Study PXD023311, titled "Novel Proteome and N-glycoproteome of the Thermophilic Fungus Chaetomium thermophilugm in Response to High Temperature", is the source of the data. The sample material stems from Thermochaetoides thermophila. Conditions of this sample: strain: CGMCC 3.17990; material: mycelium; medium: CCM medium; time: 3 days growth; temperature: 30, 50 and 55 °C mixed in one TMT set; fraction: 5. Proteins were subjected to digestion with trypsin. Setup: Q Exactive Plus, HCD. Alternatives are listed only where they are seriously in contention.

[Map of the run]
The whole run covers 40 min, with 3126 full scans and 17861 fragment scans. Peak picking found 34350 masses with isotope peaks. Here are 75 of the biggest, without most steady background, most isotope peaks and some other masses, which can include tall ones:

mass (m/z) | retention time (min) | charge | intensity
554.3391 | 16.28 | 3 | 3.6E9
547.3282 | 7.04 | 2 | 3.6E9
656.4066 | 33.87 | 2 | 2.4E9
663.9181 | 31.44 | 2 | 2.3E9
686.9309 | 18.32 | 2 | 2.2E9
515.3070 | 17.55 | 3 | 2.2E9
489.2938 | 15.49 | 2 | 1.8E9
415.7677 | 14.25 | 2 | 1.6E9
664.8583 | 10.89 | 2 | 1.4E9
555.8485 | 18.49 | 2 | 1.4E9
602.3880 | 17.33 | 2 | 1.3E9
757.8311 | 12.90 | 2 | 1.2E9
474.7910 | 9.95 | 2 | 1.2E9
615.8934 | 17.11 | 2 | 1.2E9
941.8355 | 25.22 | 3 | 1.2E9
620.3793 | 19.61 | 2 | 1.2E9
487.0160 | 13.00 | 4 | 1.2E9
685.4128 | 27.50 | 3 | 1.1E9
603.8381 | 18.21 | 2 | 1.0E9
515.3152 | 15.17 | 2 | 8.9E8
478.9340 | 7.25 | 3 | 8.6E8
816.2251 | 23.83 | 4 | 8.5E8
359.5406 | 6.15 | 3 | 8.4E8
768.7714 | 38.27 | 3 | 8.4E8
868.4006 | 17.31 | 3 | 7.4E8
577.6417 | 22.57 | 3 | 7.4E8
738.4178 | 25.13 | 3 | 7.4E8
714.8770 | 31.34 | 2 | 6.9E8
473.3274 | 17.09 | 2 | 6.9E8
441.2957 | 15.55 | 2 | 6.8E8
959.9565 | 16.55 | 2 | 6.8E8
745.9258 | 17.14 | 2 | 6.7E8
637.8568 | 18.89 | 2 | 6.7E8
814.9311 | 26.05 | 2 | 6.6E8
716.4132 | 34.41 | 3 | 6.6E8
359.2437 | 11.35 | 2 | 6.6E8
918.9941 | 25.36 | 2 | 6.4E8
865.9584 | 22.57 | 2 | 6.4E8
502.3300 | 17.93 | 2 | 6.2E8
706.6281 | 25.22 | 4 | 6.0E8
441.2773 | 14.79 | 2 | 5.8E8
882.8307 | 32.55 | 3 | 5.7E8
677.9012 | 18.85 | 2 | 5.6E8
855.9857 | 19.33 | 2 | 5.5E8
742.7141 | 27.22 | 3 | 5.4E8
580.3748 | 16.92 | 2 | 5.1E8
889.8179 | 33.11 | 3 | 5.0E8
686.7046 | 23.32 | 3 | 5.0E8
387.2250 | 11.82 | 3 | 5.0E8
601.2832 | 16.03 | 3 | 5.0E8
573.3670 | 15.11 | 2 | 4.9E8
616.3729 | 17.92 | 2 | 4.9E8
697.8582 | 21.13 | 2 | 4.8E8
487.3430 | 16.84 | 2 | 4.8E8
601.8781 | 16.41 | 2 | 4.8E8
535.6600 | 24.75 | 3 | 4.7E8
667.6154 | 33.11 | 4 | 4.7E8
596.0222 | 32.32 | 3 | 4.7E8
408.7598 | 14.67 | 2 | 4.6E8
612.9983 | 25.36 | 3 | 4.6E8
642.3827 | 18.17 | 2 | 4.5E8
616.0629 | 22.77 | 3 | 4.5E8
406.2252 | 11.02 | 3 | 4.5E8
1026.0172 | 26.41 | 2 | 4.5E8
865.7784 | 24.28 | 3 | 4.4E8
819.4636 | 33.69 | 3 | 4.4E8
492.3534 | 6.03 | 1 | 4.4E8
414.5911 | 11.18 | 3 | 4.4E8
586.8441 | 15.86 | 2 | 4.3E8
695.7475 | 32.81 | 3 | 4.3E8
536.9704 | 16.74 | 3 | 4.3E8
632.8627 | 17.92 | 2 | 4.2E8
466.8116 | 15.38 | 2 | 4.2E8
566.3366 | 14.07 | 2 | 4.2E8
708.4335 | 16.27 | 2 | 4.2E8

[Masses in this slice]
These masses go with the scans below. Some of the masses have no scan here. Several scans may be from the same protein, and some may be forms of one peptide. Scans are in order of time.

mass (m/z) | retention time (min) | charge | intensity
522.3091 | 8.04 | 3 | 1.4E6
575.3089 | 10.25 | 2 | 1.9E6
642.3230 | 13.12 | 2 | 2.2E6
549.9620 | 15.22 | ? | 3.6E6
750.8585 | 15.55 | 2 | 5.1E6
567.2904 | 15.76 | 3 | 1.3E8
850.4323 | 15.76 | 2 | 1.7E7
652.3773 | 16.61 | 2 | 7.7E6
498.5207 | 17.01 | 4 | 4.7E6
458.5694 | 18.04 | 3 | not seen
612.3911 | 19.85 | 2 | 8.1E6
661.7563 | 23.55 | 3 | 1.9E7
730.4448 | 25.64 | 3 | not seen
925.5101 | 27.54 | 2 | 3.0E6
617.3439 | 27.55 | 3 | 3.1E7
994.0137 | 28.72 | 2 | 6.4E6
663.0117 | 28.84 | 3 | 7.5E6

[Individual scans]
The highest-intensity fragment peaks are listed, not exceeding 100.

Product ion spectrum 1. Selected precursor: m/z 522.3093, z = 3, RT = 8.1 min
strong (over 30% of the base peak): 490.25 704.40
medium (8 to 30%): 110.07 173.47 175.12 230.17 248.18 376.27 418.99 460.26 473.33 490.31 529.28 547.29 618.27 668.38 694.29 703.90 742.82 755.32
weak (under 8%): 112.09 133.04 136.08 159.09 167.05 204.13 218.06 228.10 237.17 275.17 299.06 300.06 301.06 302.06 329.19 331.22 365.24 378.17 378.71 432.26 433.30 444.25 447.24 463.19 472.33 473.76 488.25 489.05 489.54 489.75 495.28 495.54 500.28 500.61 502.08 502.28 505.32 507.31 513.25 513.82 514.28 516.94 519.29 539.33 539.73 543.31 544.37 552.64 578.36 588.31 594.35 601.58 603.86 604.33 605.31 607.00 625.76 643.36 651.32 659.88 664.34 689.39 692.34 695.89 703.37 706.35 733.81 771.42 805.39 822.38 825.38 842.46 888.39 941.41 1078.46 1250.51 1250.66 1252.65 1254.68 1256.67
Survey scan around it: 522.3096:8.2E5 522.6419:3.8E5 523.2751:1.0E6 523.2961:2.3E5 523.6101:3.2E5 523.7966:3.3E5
Interpreted peaks: 230.17 = whole tag, 331.22 = a1, 376.27 = y1, 460.26 = a2, 488.25 = b2, 495.28 = b5 2+, 505.32 = y2, 539.33 = y6 2+, 547.29 = a3, 603.86 = y7 2+
Peptide matches:
1. [TMT6plex]-EESK[TMT6plex]GAEK[TMT6plex] (strong)

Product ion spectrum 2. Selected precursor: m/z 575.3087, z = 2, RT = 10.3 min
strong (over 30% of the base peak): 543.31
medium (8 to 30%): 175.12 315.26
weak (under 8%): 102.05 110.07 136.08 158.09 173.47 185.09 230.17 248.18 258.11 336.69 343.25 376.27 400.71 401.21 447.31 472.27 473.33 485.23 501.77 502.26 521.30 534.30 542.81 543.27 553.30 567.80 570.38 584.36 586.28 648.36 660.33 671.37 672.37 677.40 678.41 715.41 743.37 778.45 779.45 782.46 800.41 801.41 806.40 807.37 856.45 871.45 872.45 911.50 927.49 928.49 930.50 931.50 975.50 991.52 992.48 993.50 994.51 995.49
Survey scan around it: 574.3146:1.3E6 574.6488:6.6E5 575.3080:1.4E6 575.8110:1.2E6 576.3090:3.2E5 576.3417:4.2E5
Interpreted peaks: 102.05 = Imm-E, 158.09 = y1-NH3, 175.12 = y1, 230.17 = whole tag, 315.26 = a1, 343.25 = b1, 485.23 = y4-NH3, 502.26 = y4, 584.36 = b4-CH4SO, 586.28 = y5-NH3, 648.36 = b4, 660.33 = y6, 743.37 = y7-CH4SO, 782.46 = b6-CH4SO, 807.37 = y7, 911.50 = b7-CH4SO, 975.50 = b7
Peptide matches:
1. [TMT6plex]-IM[Oxidation]GTPTER (very strong)
Likely co-fragmented peptide: [TMT6plex]-ANGAQEAATTEAK[TMT6plex], 3+, precursor 573.98. Ions: 376.27 = y1, 447.31 = y2, 472.27 = b3, 543.31 = b4, 671.37 = b5, 677.40 = y4, 778.45 = y5, 800.41 = b6, 871.45 = b7

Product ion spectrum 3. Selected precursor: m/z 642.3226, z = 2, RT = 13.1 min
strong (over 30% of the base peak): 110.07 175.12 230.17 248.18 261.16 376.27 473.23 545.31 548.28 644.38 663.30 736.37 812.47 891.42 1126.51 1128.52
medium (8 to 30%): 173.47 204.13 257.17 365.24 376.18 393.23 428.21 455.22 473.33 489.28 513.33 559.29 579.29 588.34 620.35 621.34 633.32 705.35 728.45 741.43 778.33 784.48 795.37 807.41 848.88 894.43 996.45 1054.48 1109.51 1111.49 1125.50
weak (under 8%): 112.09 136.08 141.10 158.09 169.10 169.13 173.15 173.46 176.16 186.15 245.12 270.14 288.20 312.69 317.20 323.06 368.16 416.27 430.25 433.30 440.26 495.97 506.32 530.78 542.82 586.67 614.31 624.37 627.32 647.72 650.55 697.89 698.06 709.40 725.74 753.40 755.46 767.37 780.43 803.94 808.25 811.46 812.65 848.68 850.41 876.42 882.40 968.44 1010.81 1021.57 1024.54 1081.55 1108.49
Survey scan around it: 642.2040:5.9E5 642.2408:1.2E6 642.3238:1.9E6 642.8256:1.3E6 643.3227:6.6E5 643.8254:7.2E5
Interpreted peaks: 112.09 = Imm-R-NH3, 136.08 = Imm-Y, 158.09 = y1-NH3, 175.12 = y1, 230.17 = whole tag, 245.12 = y2-NH3, 365.24 = a1, 393.23 = b1, 506.32 = b2, 548.28 = y5, 621.34 = b3, 633.32 = precursor-H2O 2+, 663.30 = y6, 736.37 = b4, 778.33 = y7, 807.41 = b5, 876.42 = b6-H2O, 891.42 = y8, 894.43 = b6
Peptide matches:
1. [TMT6plex]-YLDDASQSR (very strong)

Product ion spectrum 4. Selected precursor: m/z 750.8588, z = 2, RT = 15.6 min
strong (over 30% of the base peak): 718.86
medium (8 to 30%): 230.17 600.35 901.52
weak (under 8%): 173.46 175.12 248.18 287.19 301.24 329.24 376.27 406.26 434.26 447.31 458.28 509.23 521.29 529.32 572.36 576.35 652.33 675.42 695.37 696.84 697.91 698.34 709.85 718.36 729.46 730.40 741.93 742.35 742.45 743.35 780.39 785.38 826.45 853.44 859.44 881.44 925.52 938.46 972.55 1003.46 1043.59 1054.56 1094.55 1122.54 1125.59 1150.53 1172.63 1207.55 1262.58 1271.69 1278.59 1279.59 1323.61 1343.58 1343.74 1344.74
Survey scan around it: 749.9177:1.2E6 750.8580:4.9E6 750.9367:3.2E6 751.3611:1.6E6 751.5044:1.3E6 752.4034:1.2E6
Interpreted peaks: 175.12 = y1, 230.17 = whole tag, 287.19 = b1, 406.26 = a2, 434.26 = b2, 521.29 = b3, 652.33 = b4, 718.86 = precursor-CH4SO 2+, 742.35 = precursor-NH3 2+, 780.39 = b5, 785.38 = y8-CH4SO, 853.44 = a6, 881.44 = b6, 938.46 = b7, 1003.46 = y10-CH4SO, 1094.55 = a9, 1122.54 = b9, 1150.53 = y11-CH4SO
Peptide matches:
1. [TMT6plex]-GFSMQTGPSGM[Oxidation]R (strong)

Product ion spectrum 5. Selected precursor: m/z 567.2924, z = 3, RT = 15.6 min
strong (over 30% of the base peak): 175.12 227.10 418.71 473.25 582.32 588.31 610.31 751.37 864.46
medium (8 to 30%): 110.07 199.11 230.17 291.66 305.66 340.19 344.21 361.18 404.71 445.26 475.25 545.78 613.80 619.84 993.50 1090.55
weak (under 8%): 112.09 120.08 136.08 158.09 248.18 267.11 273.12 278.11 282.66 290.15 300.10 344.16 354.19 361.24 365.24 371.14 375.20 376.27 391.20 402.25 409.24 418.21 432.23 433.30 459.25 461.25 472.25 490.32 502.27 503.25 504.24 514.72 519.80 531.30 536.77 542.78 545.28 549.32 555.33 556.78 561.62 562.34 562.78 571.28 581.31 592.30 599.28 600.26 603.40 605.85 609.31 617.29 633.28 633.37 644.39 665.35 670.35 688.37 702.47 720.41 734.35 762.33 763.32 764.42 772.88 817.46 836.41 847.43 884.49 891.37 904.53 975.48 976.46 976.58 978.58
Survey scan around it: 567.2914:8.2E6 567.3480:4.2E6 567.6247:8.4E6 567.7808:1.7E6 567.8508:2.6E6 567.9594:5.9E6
Interpreted peaks: 110.07 = Imm-H, 112.09 = Imm-R-NH3, 136.08 = Imm-Y, 158.09 = y1-NH3, 175.12 = y1, 199.11 = int(PE-CO), 227.10 = int(PE), 230.17 = whole tag, 267.11 = int(EH), 273.12 = y2-NH3, 278.11 = int(YN), 290.15 = y2, 305.66 = b3 2+, 340.19 = int(PEL), 344.16 = y3-NH3, 344.21 = b1, 354.19 = b4 2+, 361.18 = y3, 391.20 = int(LYN), 418.71 = b5 2+, 445.26 = a2, 473.25 = b2, 475.25 = b6 2+, 503.25 = int(PELY), 536.77 = y9-H2O 2+, 545.78 = y9 2+, 556.78 = b7 2+, 561.62 = precursor-NH3 3+, 571.28 = y5-NH3, 582.32 = a3, 588.31 = y5, 592.30 = b3-H2O, 610.31 = b3, 613.80 = b8 2+, 617.29 = int(PELYN), 734.35 = y6-NH3, 751.37 = y6, 836.41 = b5, 847.43 = y7-NH3, 864.46 = y7, 975.48 = y8-H2O, 993.50 = y8, 1090.55 = y9
Peptide matches:
1. [TMT6plex]-NEHPELYNIADR (very strong)

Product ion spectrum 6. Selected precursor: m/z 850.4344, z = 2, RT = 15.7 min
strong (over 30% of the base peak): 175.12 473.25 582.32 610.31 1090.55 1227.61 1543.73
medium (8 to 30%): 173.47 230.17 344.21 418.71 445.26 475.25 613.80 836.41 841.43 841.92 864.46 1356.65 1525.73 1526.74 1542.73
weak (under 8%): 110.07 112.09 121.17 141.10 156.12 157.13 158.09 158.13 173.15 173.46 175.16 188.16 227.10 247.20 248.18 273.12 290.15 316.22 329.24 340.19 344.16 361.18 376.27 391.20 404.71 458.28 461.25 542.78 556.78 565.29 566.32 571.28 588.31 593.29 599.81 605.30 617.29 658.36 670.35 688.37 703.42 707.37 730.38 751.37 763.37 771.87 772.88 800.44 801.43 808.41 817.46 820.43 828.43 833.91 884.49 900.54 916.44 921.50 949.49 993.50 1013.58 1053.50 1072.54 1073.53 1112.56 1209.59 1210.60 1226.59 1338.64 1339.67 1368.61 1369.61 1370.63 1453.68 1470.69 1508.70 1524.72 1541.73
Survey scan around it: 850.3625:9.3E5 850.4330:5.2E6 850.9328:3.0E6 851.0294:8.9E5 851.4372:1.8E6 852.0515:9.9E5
The same neutral mass as scan 5, in a different charge state and at about the same time. The peaks in common include that scan's y1, y2, y3, y5, y6, y7, y8 and y9.
Interpreted peaks: 110.07 = Imm-H, 112.09 = Imm-R-NH3, 158.09 = y1-NH3, 175.12 = y1, 227.10 = int(PE), 230.17 = whole tag, 273.12 = y2-NH3, 290.15 = y2, 316.22 = a1, 340.19 = int(PEL), 344.16 = y3-NH3, 344.21 = b1, 361.18 = y3, 391.20 = int(LYN), 445.26 = a2, 473.25 = b2, 475.25 = b6 2+, 556.78 = b7 2+, 571.28 = y5-NH3, 582.32 = a3, 588.31 = y5, 593.29 = b3-NH3, 610.31 = b3, 613.80 = b8 2+, 617.29 = int(PELYN), 670.35 = b9 2+, 707.37 = b4, 730.38 = int(PELYNI), 751.37 = y6, 763.37 = b11 2+, 808.41 = a5, 836.41 = b5, 841.43 = precursor-H2O 2+, 841.92 = precursor-NH3 2+, 864.46 = y7, 921.50 = a6, 949.49 = b6, 993.50 = y8, 1072.54 = y9-H2O, 1073.53 = y9-NH3, 1090.55 = y9, 1112.56 = b7, 1226.59 = b8, 1227.61 = y10, 1338.64 = y11-H2O, 1339.67 = b9, 1356.65 = y11, 1525.73 = b11, 1526.74 = b11 iso1
Peptide matches:
1. [TMT6plex]-NEHPELYNIADR (very strong)

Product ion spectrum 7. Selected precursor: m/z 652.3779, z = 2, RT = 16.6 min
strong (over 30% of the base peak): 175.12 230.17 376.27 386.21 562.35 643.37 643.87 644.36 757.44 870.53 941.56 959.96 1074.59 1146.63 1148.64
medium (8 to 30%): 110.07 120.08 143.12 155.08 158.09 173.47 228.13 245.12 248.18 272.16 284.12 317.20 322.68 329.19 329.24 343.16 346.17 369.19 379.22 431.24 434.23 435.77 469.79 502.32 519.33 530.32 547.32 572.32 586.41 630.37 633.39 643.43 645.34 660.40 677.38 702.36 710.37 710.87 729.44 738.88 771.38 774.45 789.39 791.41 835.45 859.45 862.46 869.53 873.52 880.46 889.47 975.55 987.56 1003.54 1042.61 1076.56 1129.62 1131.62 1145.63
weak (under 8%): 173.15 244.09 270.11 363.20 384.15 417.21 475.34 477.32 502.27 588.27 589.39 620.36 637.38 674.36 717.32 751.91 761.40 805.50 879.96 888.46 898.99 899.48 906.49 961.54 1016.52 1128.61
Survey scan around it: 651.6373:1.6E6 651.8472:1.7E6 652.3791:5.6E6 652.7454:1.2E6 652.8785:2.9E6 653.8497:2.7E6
Interpreted peaks: 158.09 = y1-NH3, 175.12 = y1, 230.17 = whole tag, 245.12 = y2-NH3, 317.20 = b1, 346.17 = y3-NH3, 363.20 = y3, 417.21 = y4-NH3, 431.24 = b2, 434.23 = y4, 502.32 = a3, 530.32 = b3, 547.32 = y5, 643.37 = precursor-H2O 2+, 643.87 = precursor-NH3 2+, 644.36 = b4, 660.40 = y6, 729.44 = a5, 757.44 = b5, 774.45 = y7, 870.53 = b6, 873.52 = y8, 941.56 = b7, 987.56 = y9, 1042.61 = b8, 1129.62 = b9
Peptide matches:
1. [TMT6plex]-SNVNILATSR (weak)
2. [TMT6plex]-SNVNLLATSR (weak)

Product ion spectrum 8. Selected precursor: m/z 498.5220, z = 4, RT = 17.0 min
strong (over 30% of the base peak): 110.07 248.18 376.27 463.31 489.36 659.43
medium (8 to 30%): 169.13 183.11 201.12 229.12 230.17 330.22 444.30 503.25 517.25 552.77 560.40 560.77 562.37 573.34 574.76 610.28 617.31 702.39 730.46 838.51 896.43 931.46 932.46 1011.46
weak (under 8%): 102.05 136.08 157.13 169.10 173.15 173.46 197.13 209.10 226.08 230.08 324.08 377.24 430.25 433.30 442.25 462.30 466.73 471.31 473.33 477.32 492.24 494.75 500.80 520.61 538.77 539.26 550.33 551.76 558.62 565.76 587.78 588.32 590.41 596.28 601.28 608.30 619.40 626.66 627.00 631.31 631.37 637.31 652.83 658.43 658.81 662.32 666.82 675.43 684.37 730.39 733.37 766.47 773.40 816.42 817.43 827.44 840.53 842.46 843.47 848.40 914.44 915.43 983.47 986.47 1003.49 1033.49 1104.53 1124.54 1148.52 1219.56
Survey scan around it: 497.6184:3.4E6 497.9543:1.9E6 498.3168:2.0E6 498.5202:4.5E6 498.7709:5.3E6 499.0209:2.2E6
Interpreted peaks: 102.05 = Imm-E, 110.07 = Imm-H, 136.08 = Imm-Y, 230.17 = whole tag, 330.22 = y4 2+, 376.27 = y1, 463.31 = y2, 562.37 = y3, 631.31 = b8 2+, 659.43 = y4, 666.82 = b9 2+, 730.46 = y5, 1124.54 = b7
Peptide matches:
1. [TMT6plex]-LDTESWYHAPVSK[TMT6plex] (moderate)
Likely co-fragmented peptide: [TMT6plex]-TLEENDALK[TMT6plex], 3+, precursor 497.62. Ions: 444.30 = b2, 489.36 = y2, 560.40 = y3, 573.34 = b3, 702.39 = b4, 816.42 = b5, 931.46 = b6

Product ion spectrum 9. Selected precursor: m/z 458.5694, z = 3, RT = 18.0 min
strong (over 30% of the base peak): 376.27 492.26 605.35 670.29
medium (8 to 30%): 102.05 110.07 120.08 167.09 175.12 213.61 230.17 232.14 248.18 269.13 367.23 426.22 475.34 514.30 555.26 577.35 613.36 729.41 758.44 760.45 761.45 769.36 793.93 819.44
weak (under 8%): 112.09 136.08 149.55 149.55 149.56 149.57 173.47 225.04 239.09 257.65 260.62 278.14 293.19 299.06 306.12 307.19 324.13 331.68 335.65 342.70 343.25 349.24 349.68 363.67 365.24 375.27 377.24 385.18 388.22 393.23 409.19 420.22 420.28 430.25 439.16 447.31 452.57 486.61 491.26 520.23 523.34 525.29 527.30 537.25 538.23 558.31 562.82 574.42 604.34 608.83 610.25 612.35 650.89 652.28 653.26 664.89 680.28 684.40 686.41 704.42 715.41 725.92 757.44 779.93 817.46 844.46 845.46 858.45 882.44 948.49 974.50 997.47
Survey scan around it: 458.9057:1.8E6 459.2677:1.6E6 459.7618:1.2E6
Interpreted peaks: 102.05 = Imm-E, 110.07 = Imm-H, 112.09 = Imm-R-NH3, 120.08 = Imm-F, 175.12 = y1, 213.61 = y3 2+, 230.17 = whole tag, 232.14 = y2, 269.13 = y4-H2O 2+, 278.14 = y4 2+, 306.12 = int(EH[Carbamidomethyl]-H2O), 324.13 = int(EH[Carbamidomethyl]), 335.65 = y5 2+, 349.24 = a1, 377.24 = b1, 385.18 = y6 2+, 409.19 = y3-NH3, 426.22 = y3, 439.16 = int(DEH[Carbamidomethyl]), 452.57 = precursor-H2O 3+, 492.26 = b2, 537.25 = y4-H2O, 538.23 = y4-NH3, 555.26 = y4, 577.35 = a3, 605.35 = b3, 652.28 = y5-H2O, 653.26 = y5-NH3, 670.29 = y5, 686.41 = b4-H2O, 704.42 = b4, 769.36 = y6, 819.44 = b5, 882.44 = y7, 948.49 = b6, 997.47 = y8
Peptide matches:
1. [TMT6plex]-FDLVDEH[Carbamidomethyl]GR (strong)

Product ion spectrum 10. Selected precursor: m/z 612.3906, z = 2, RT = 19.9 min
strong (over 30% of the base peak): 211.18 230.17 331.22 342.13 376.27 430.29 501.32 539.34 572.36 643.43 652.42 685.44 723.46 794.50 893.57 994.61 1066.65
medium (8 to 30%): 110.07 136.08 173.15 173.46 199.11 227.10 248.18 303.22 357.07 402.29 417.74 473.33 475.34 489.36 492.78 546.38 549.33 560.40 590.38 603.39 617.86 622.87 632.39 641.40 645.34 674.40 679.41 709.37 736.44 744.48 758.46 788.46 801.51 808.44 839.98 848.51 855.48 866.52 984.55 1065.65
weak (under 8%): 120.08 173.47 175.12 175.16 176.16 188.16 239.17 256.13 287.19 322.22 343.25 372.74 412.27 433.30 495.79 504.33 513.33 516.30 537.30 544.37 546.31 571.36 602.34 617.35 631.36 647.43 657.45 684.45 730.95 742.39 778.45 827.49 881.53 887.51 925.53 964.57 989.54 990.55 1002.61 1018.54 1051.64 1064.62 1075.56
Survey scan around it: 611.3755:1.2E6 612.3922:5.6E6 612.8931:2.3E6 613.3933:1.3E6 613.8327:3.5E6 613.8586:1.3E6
Interpreted peaks: 136.08 = Imm-Y, 230.17 = whole tag, 303.22 = a1, 331.22 = b1, 376.27 = y1, 402.29 = a2, 412.27 = b2-H2O, 430.29 = b2, 473.33 = a3, 501.32 = b3, 539.34 = y2, 544.37 = a4, 572.36 = b4, 603.39 = precursor-H2O 2+, 652.42 = y3, 657.45 = a5, 685.44 = b5, 723.46 = y4, 794.50 = y5, 848.51 = b6, 893.57 = y6
Peptide matches:
1. [TMT6plex]-TVAALYK[TMT6plex] (very strong)

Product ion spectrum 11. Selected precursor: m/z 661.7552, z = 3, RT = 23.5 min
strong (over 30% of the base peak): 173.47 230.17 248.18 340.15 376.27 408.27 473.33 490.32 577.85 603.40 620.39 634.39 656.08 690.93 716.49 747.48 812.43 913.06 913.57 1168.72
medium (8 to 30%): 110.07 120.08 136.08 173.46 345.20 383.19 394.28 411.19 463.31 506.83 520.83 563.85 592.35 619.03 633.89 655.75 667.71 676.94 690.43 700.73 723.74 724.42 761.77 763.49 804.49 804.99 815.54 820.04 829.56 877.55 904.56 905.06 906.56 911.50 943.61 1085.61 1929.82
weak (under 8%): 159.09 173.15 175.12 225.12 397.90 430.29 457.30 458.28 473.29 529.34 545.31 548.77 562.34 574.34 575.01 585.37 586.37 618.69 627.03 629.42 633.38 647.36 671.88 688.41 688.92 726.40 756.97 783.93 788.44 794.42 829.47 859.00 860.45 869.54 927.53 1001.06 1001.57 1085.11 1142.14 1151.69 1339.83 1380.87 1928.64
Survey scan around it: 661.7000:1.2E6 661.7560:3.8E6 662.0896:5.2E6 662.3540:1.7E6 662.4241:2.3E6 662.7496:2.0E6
Interpreted peaks: 230.17 = whole tag, 345.20 = b1, 376.27 = y1, 408.27 = b3 2+, 430.29 = a2, 458.28 = b2, 473.29 = y2-NH3, 490.32 = y2, 520.83 = b5 2+, 577.85 = b6 2+, 586.37 = y3-NH3, 603.40 = y3, 634.39 = b7 2+, 655.75 = precursor-H2O 3+, 656.08 = precursor-NH3 3+, 690.93 = b8 2+, 716.49 = y4, 747.48 = b9 2+, 763.49 = y9 2+, 804.49 = b10 2+, 804.99 = b10 2+ iso1, 815.54 = b3, 820.04 = y10 2+, 829.56 = y5, 943.61 = y6, 1151.69 = y8-NH3, 1168.72 = y8, 1380.87 = b8
Peptide matches:
1. [TMT6plex]-DLK[TMT6plex]PQNLLINK[TMT6plex] (very strong)

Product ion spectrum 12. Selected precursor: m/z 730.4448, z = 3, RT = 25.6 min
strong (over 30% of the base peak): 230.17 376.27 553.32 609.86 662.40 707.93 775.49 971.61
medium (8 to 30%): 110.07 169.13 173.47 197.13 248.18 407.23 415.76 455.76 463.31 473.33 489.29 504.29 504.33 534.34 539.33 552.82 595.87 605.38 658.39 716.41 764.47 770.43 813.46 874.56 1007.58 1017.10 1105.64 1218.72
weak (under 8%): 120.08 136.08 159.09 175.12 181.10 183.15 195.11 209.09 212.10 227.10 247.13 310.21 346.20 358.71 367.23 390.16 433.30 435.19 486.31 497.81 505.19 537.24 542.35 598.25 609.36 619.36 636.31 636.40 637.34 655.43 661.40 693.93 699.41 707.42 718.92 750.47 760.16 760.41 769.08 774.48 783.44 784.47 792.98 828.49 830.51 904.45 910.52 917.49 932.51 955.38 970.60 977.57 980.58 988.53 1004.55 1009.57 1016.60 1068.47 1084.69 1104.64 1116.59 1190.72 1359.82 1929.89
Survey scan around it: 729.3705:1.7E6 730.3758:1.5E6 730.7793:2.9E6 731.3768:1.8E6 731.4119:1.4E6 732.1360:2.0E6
Interpreted peaks: 120.08 = Imm-F, 169.13 = int(PV-CO), 197.13 = int(PV), 230.17 = whole tag, 310.21 = int(LPV), 376.27 = y1, 415.76 = b3 2+, 463.31 = y2, 486.31 = y8 2+, 489.29 = b4 2+, 534.34 = y3, 553.32 = b5 2+, 605.38 = y4, 609.86 = b6 2+, 658.39 = b7 2+, 662.40 = y5, 699.41 = b8-NH3 2+, 707.93 = b8 2+, 764.47 = b9 2+, 775.49 = y6, 784.47 = b10-NH3 2+, 792.98 = b10 2+, 828.49 = b11 2+, 830.51 = b3, 874.56 = y7, 971.61 = y8, 977.57 = b4, 1084.69 = y9, 1105.64 = b5, 1190.72 = a6, 1218.72 = b6, 1359.82 = y11
Peptide matches:
1. [TMT6plex]-K[TMT6plex]AD[Carbamidomethyl]FQLPVIGAASK[TMT6plex] (moderate)

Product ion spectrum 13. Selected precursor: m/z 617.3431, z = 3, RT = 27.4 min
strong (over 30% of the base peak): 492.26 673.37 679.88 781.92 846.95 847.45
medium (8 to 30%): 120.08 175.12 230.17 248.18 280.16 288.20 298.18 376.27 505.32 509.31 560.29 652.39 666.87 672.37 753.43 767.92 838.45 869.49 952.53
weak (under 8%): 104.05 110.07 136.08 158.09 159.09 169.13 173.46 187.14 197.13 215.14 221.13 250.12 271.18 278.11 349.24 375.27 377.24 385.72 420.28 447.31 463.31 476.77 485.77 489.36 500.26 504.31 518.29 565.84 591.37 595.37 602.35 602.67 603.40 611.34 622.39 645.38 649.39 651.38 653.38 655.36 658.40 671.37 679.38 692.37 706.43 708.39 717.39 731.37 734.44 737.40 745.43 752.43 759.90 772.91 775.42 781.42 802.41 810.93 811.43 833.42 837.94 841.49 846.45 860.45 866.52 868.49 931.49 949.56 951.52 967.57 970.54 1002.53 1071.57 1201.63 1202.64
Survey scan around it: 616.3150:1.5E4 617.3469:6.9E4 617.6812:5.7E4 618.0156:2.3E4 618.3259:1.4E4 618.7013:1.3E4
Interpreted peaks: 120.08 = Imm-F, 158.09 = y1-NH3, 159.09 = Imm-W, 175.12 = y1, 230.17 = whole tag, 271.18 = y2-NH3, 288.20 = y2, 349.24 = a1, 377.24 = b1, 492.26 = b2, 509.31 = b5 2+, 518.29 = y4, 602.35 = b6 2+, 611.34 = precursor-H2O 3+, 666.87 = b7 2+, 671.37 = y9-NH3 2+, 679.88 = y9 2+, 708.39 = b8-H2O 2+, 717.39 = b8 2+, 737.40 = y10 2+, 772.91 = b9-H2O 2+, 781.92 = b9 2+, 833.42 = y6
Peptide matches:
1. [TMT6plex]-FDPAK[TMT6plex]WETELR (very strong)

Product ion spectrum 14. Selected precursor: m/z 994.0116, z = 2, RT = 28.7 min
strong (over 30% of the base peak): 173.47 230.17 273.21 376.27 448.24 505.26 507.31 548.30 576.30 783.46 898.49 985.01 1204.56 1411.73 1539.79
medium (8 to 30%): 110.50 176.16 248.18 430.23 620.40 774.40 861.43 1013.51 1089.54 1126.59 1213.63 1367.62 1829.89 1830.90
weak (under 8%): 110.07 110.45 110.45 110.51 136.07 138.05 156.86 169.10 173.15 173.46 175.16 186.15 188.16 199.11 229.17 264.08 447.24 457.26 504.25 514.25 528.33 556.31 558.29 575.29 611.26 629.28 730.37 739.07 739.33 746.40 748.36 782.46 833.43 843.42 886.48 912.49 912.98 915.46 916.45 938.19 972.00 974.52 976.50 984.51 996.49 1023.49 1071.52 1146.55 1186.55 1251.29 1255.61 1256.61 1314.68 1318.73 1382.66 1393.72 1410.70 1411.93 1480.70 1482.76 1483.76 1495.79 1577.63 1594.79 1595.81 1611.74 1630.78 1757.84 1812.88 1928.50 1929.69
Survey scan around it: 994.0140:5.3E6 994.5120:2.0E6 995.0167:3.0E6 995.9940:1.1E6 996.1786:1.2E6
Interpreted peaks: 136.07 = Imm-Y, 169.10 = int(AP), 199.11 = int(PT), 230.17 = whole tag, 376.27 = y1, 448.24 = b1, 505.26 = b2, 507.31 = y2, 514.25 = int(PTSLD), 548.30 = a3, 558.29 = b3-H2O, 576.30 = b3, 620.40 = y3, 629.28 = int(PTSLDD), 746.40 = a5, 774.40 = b5, 783.46 = y4, 833.43 = a6, 843.42 = b6-H2O, 861.43 = b6, 898.49 = y5, 974.52 = b7, 985.01 = precursor-H2O 2+, 996.49 = y6-NH3, 1013.51 = y6, 1071.52 = b8-H2O, 1089.54 = b8, 1126.59 = y7, 1186.55 = b9-H2O, 1204.56 = b9, 1213.63 = y8, 1314.68 = y9, 1367.62 = b10, 1393.72 = y10-H2O, 1411.73 = y10, 1480.70 = b11, 1482.76 = y11, 1483.76 = y11 iso1, 1539.79 = y12, 1611.74 = b12
Peptide matches:
1. [TMT6plex]-W[Dioxidation]GAPTSLDDYLMK[TMT6plex] (strong)

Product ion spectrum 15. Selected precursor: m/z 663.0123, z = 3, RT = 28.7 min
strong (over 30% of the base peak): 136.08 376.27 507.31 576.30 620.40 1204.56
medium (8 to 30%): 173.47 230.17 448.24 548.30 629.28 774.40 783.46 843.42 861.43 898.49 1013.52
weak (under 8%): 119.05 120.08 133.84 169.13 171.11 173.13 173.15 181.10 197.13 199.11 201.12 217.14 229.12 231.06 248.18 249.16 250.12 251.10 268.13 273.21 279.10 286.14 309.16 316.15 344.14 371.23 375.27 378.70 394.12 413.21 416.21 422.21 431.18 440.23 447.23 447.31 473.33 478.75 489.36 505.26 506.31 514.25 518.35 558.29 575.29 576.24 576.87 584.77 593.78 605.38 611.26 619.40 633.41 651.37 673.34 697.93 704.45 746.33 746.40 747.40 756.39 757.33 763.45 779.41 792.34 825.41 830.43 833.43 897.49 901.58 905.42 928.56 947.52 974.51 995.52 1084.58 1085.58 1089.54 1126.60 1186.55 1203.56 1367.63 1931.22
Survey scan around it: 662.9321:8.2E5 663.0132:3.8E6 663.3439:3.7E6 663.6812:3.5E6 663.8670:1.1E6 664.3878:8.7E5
Same neutral mass as scan 14, in a different charge state and at about the same time. Recurring here: that scan's b10, y1, y2, y3, y4, y5, y6 and y7.
Interpreted peaks: 136.08 = Imm-Y, 171.11 = int(PT-CO), 173.13 = int(SL-CO), 181.10 = int(PT-H2O), 199.11 = int(PT), 201.12 = int(SL), 229.12 = int(LD), 230.17 = whole tag, 231.06 = int(DD), 251.10 = int(DY-CO), 268.13 = int(PTS-H2O), 279.10 = int(DY), 286.14 = int(PTS), 316.15 = int(SLD), 344.14 = int(LDD), 376.27 = y1, 394.12 = int(DDY), 431.18 = int(SLDD), 448.24 = b1, 505.26 = b2, 507.31 = y2, 514.25 = int(PTSLD), 548.30 = a3, 558.29 = b3-H2O, 576.30 = b3, 620.40 = y3, 629.28 = int(PTSLDD), 673.34 = b4, 746.40 = a5, 756.39 = b5-H2O, 774.40 = b5, 783.46 = y4, 833.43 = a6, 843.42 = b6-H2O, 861.43 = b6, 898.49 = y5, 974.51 = b7, 1013.52 = y6, 1089.54 = b8, 1126.60 = y7, 1186.55 = b9-H2O, 1204.56 = b9, 1367.63 = b10
Peptide matches:
1. [TMT6plex]-W[Dioxidation]GAPTSLDDYLMK[TMT6plex] (strong)

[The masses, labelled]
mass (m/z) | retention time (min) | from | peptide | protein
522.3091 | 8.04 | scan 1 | [TMT6plex]-EESK[TMT6plex]GAEK[TMT6plex] | 14-3-3 domain-containing protein (G0SBN0)
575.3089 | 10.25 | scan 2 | [TMT6plex]-IM[Oxidation]GTPTER | Negative regulator of the PHO system (G0S6A2)
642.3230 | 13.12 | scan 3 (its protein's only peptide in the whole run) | [TMT6plex]-YLDDASQSR | Putative GTPase activating protein (G0S059) (rests on one peptide)
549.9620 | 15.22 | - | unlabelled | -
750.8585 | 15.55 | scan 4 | [TMT6plex]-GFSMQTGPSGM[Oxidation]R | Hydrolase-like protein (G0SB94)
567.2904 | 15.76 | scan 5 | [TMT6plex]-NEHPELYNIADR | Hydrolase-like protein (G0SB94)
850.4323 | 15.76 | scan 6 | [TMT6plex]-NEHPELYNIADR | Hydrolase-like protein (G0SB94)
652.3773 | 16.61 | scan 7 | [TMT6plex]-SNVNILATSR (I or L uncertain) | Uncharacterized protein (G0S3U6)
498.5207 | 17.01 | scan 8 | [TMT6plex]-LDTESWYHAPVSK[TMT6plex] (uncertain) | Hydrolase-like protein (G0SB94), if the peptide is right
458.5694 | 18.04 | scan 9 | [TMT6plex]-FDLVDEH[Carbamidomethyl]GR | Hydrolase-like protein (G0SB94)
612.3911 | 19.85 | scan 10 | [TMT6plex]-TVAALYK[TMT6plex] | Uncharacterized protein (G0S3U6)
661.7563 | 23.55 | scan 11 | [TMT6plex]-DLK[TMT6plex]PQNLLINK[TMT6plex] | Negative regulator of the PHO system (G0S6A2)
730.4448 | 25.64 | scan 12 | [TMT6plex]-K[TMT6plex]AD[Carbamidomethyl]FQLPVIGAASK[TMT6plex] (uncertain) | Hydrolase-like protein (G0SB94), if the peptide is right
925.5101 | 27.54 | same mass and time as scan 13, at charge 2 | [TMT6plex]-FDPAK[TMT6plex]WETELR | Hydrolase-like protein (G0SB94)
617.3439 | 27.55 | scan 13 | [TMT6plex]-FDPAK[TMT6plex]WETELR | Hydrolase-like protein (G0SB94)
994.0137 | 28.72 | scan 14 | [TMT6plex]-W[Dioxidation]GAPTSLDDYLMK[TMT6plex] | Hydrolase-like protein (G0SB94)
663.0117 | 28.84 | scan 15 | [TMT6plex]-W[Dioxidation]GAPTSLDDYLMK[TMT6plex] | Hydrolase-like protein (G0SB94)

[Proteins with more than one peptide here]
- Scans 2 and 11: 2 peptides of Negative regulator of the PHO system (CTHT_0026030, G0S6A2, Chaetomium thermophilum). These scans cover residues 133-143 and 224-231 of its 376 residues.
- Scans 4, 5, 6, 9, 13, 14 and 15: 5 peptides of Hydrolase-like protein (CTHT_0049390, G0SB94, Chaetomium thermophilum). These scans cover residues 362-372, 388-399, 496-507, 593-605 and 836-844 of its 897 residues. Scans 8 and 12 may belong here too.
- Scans 7 and 10: 2 peptides of Uncharacterized protein (CTHT_0038930, G0S3U6, Chaetomium thermophilum). These scans cover residues 218-224 and 259-268 of its 490 residues.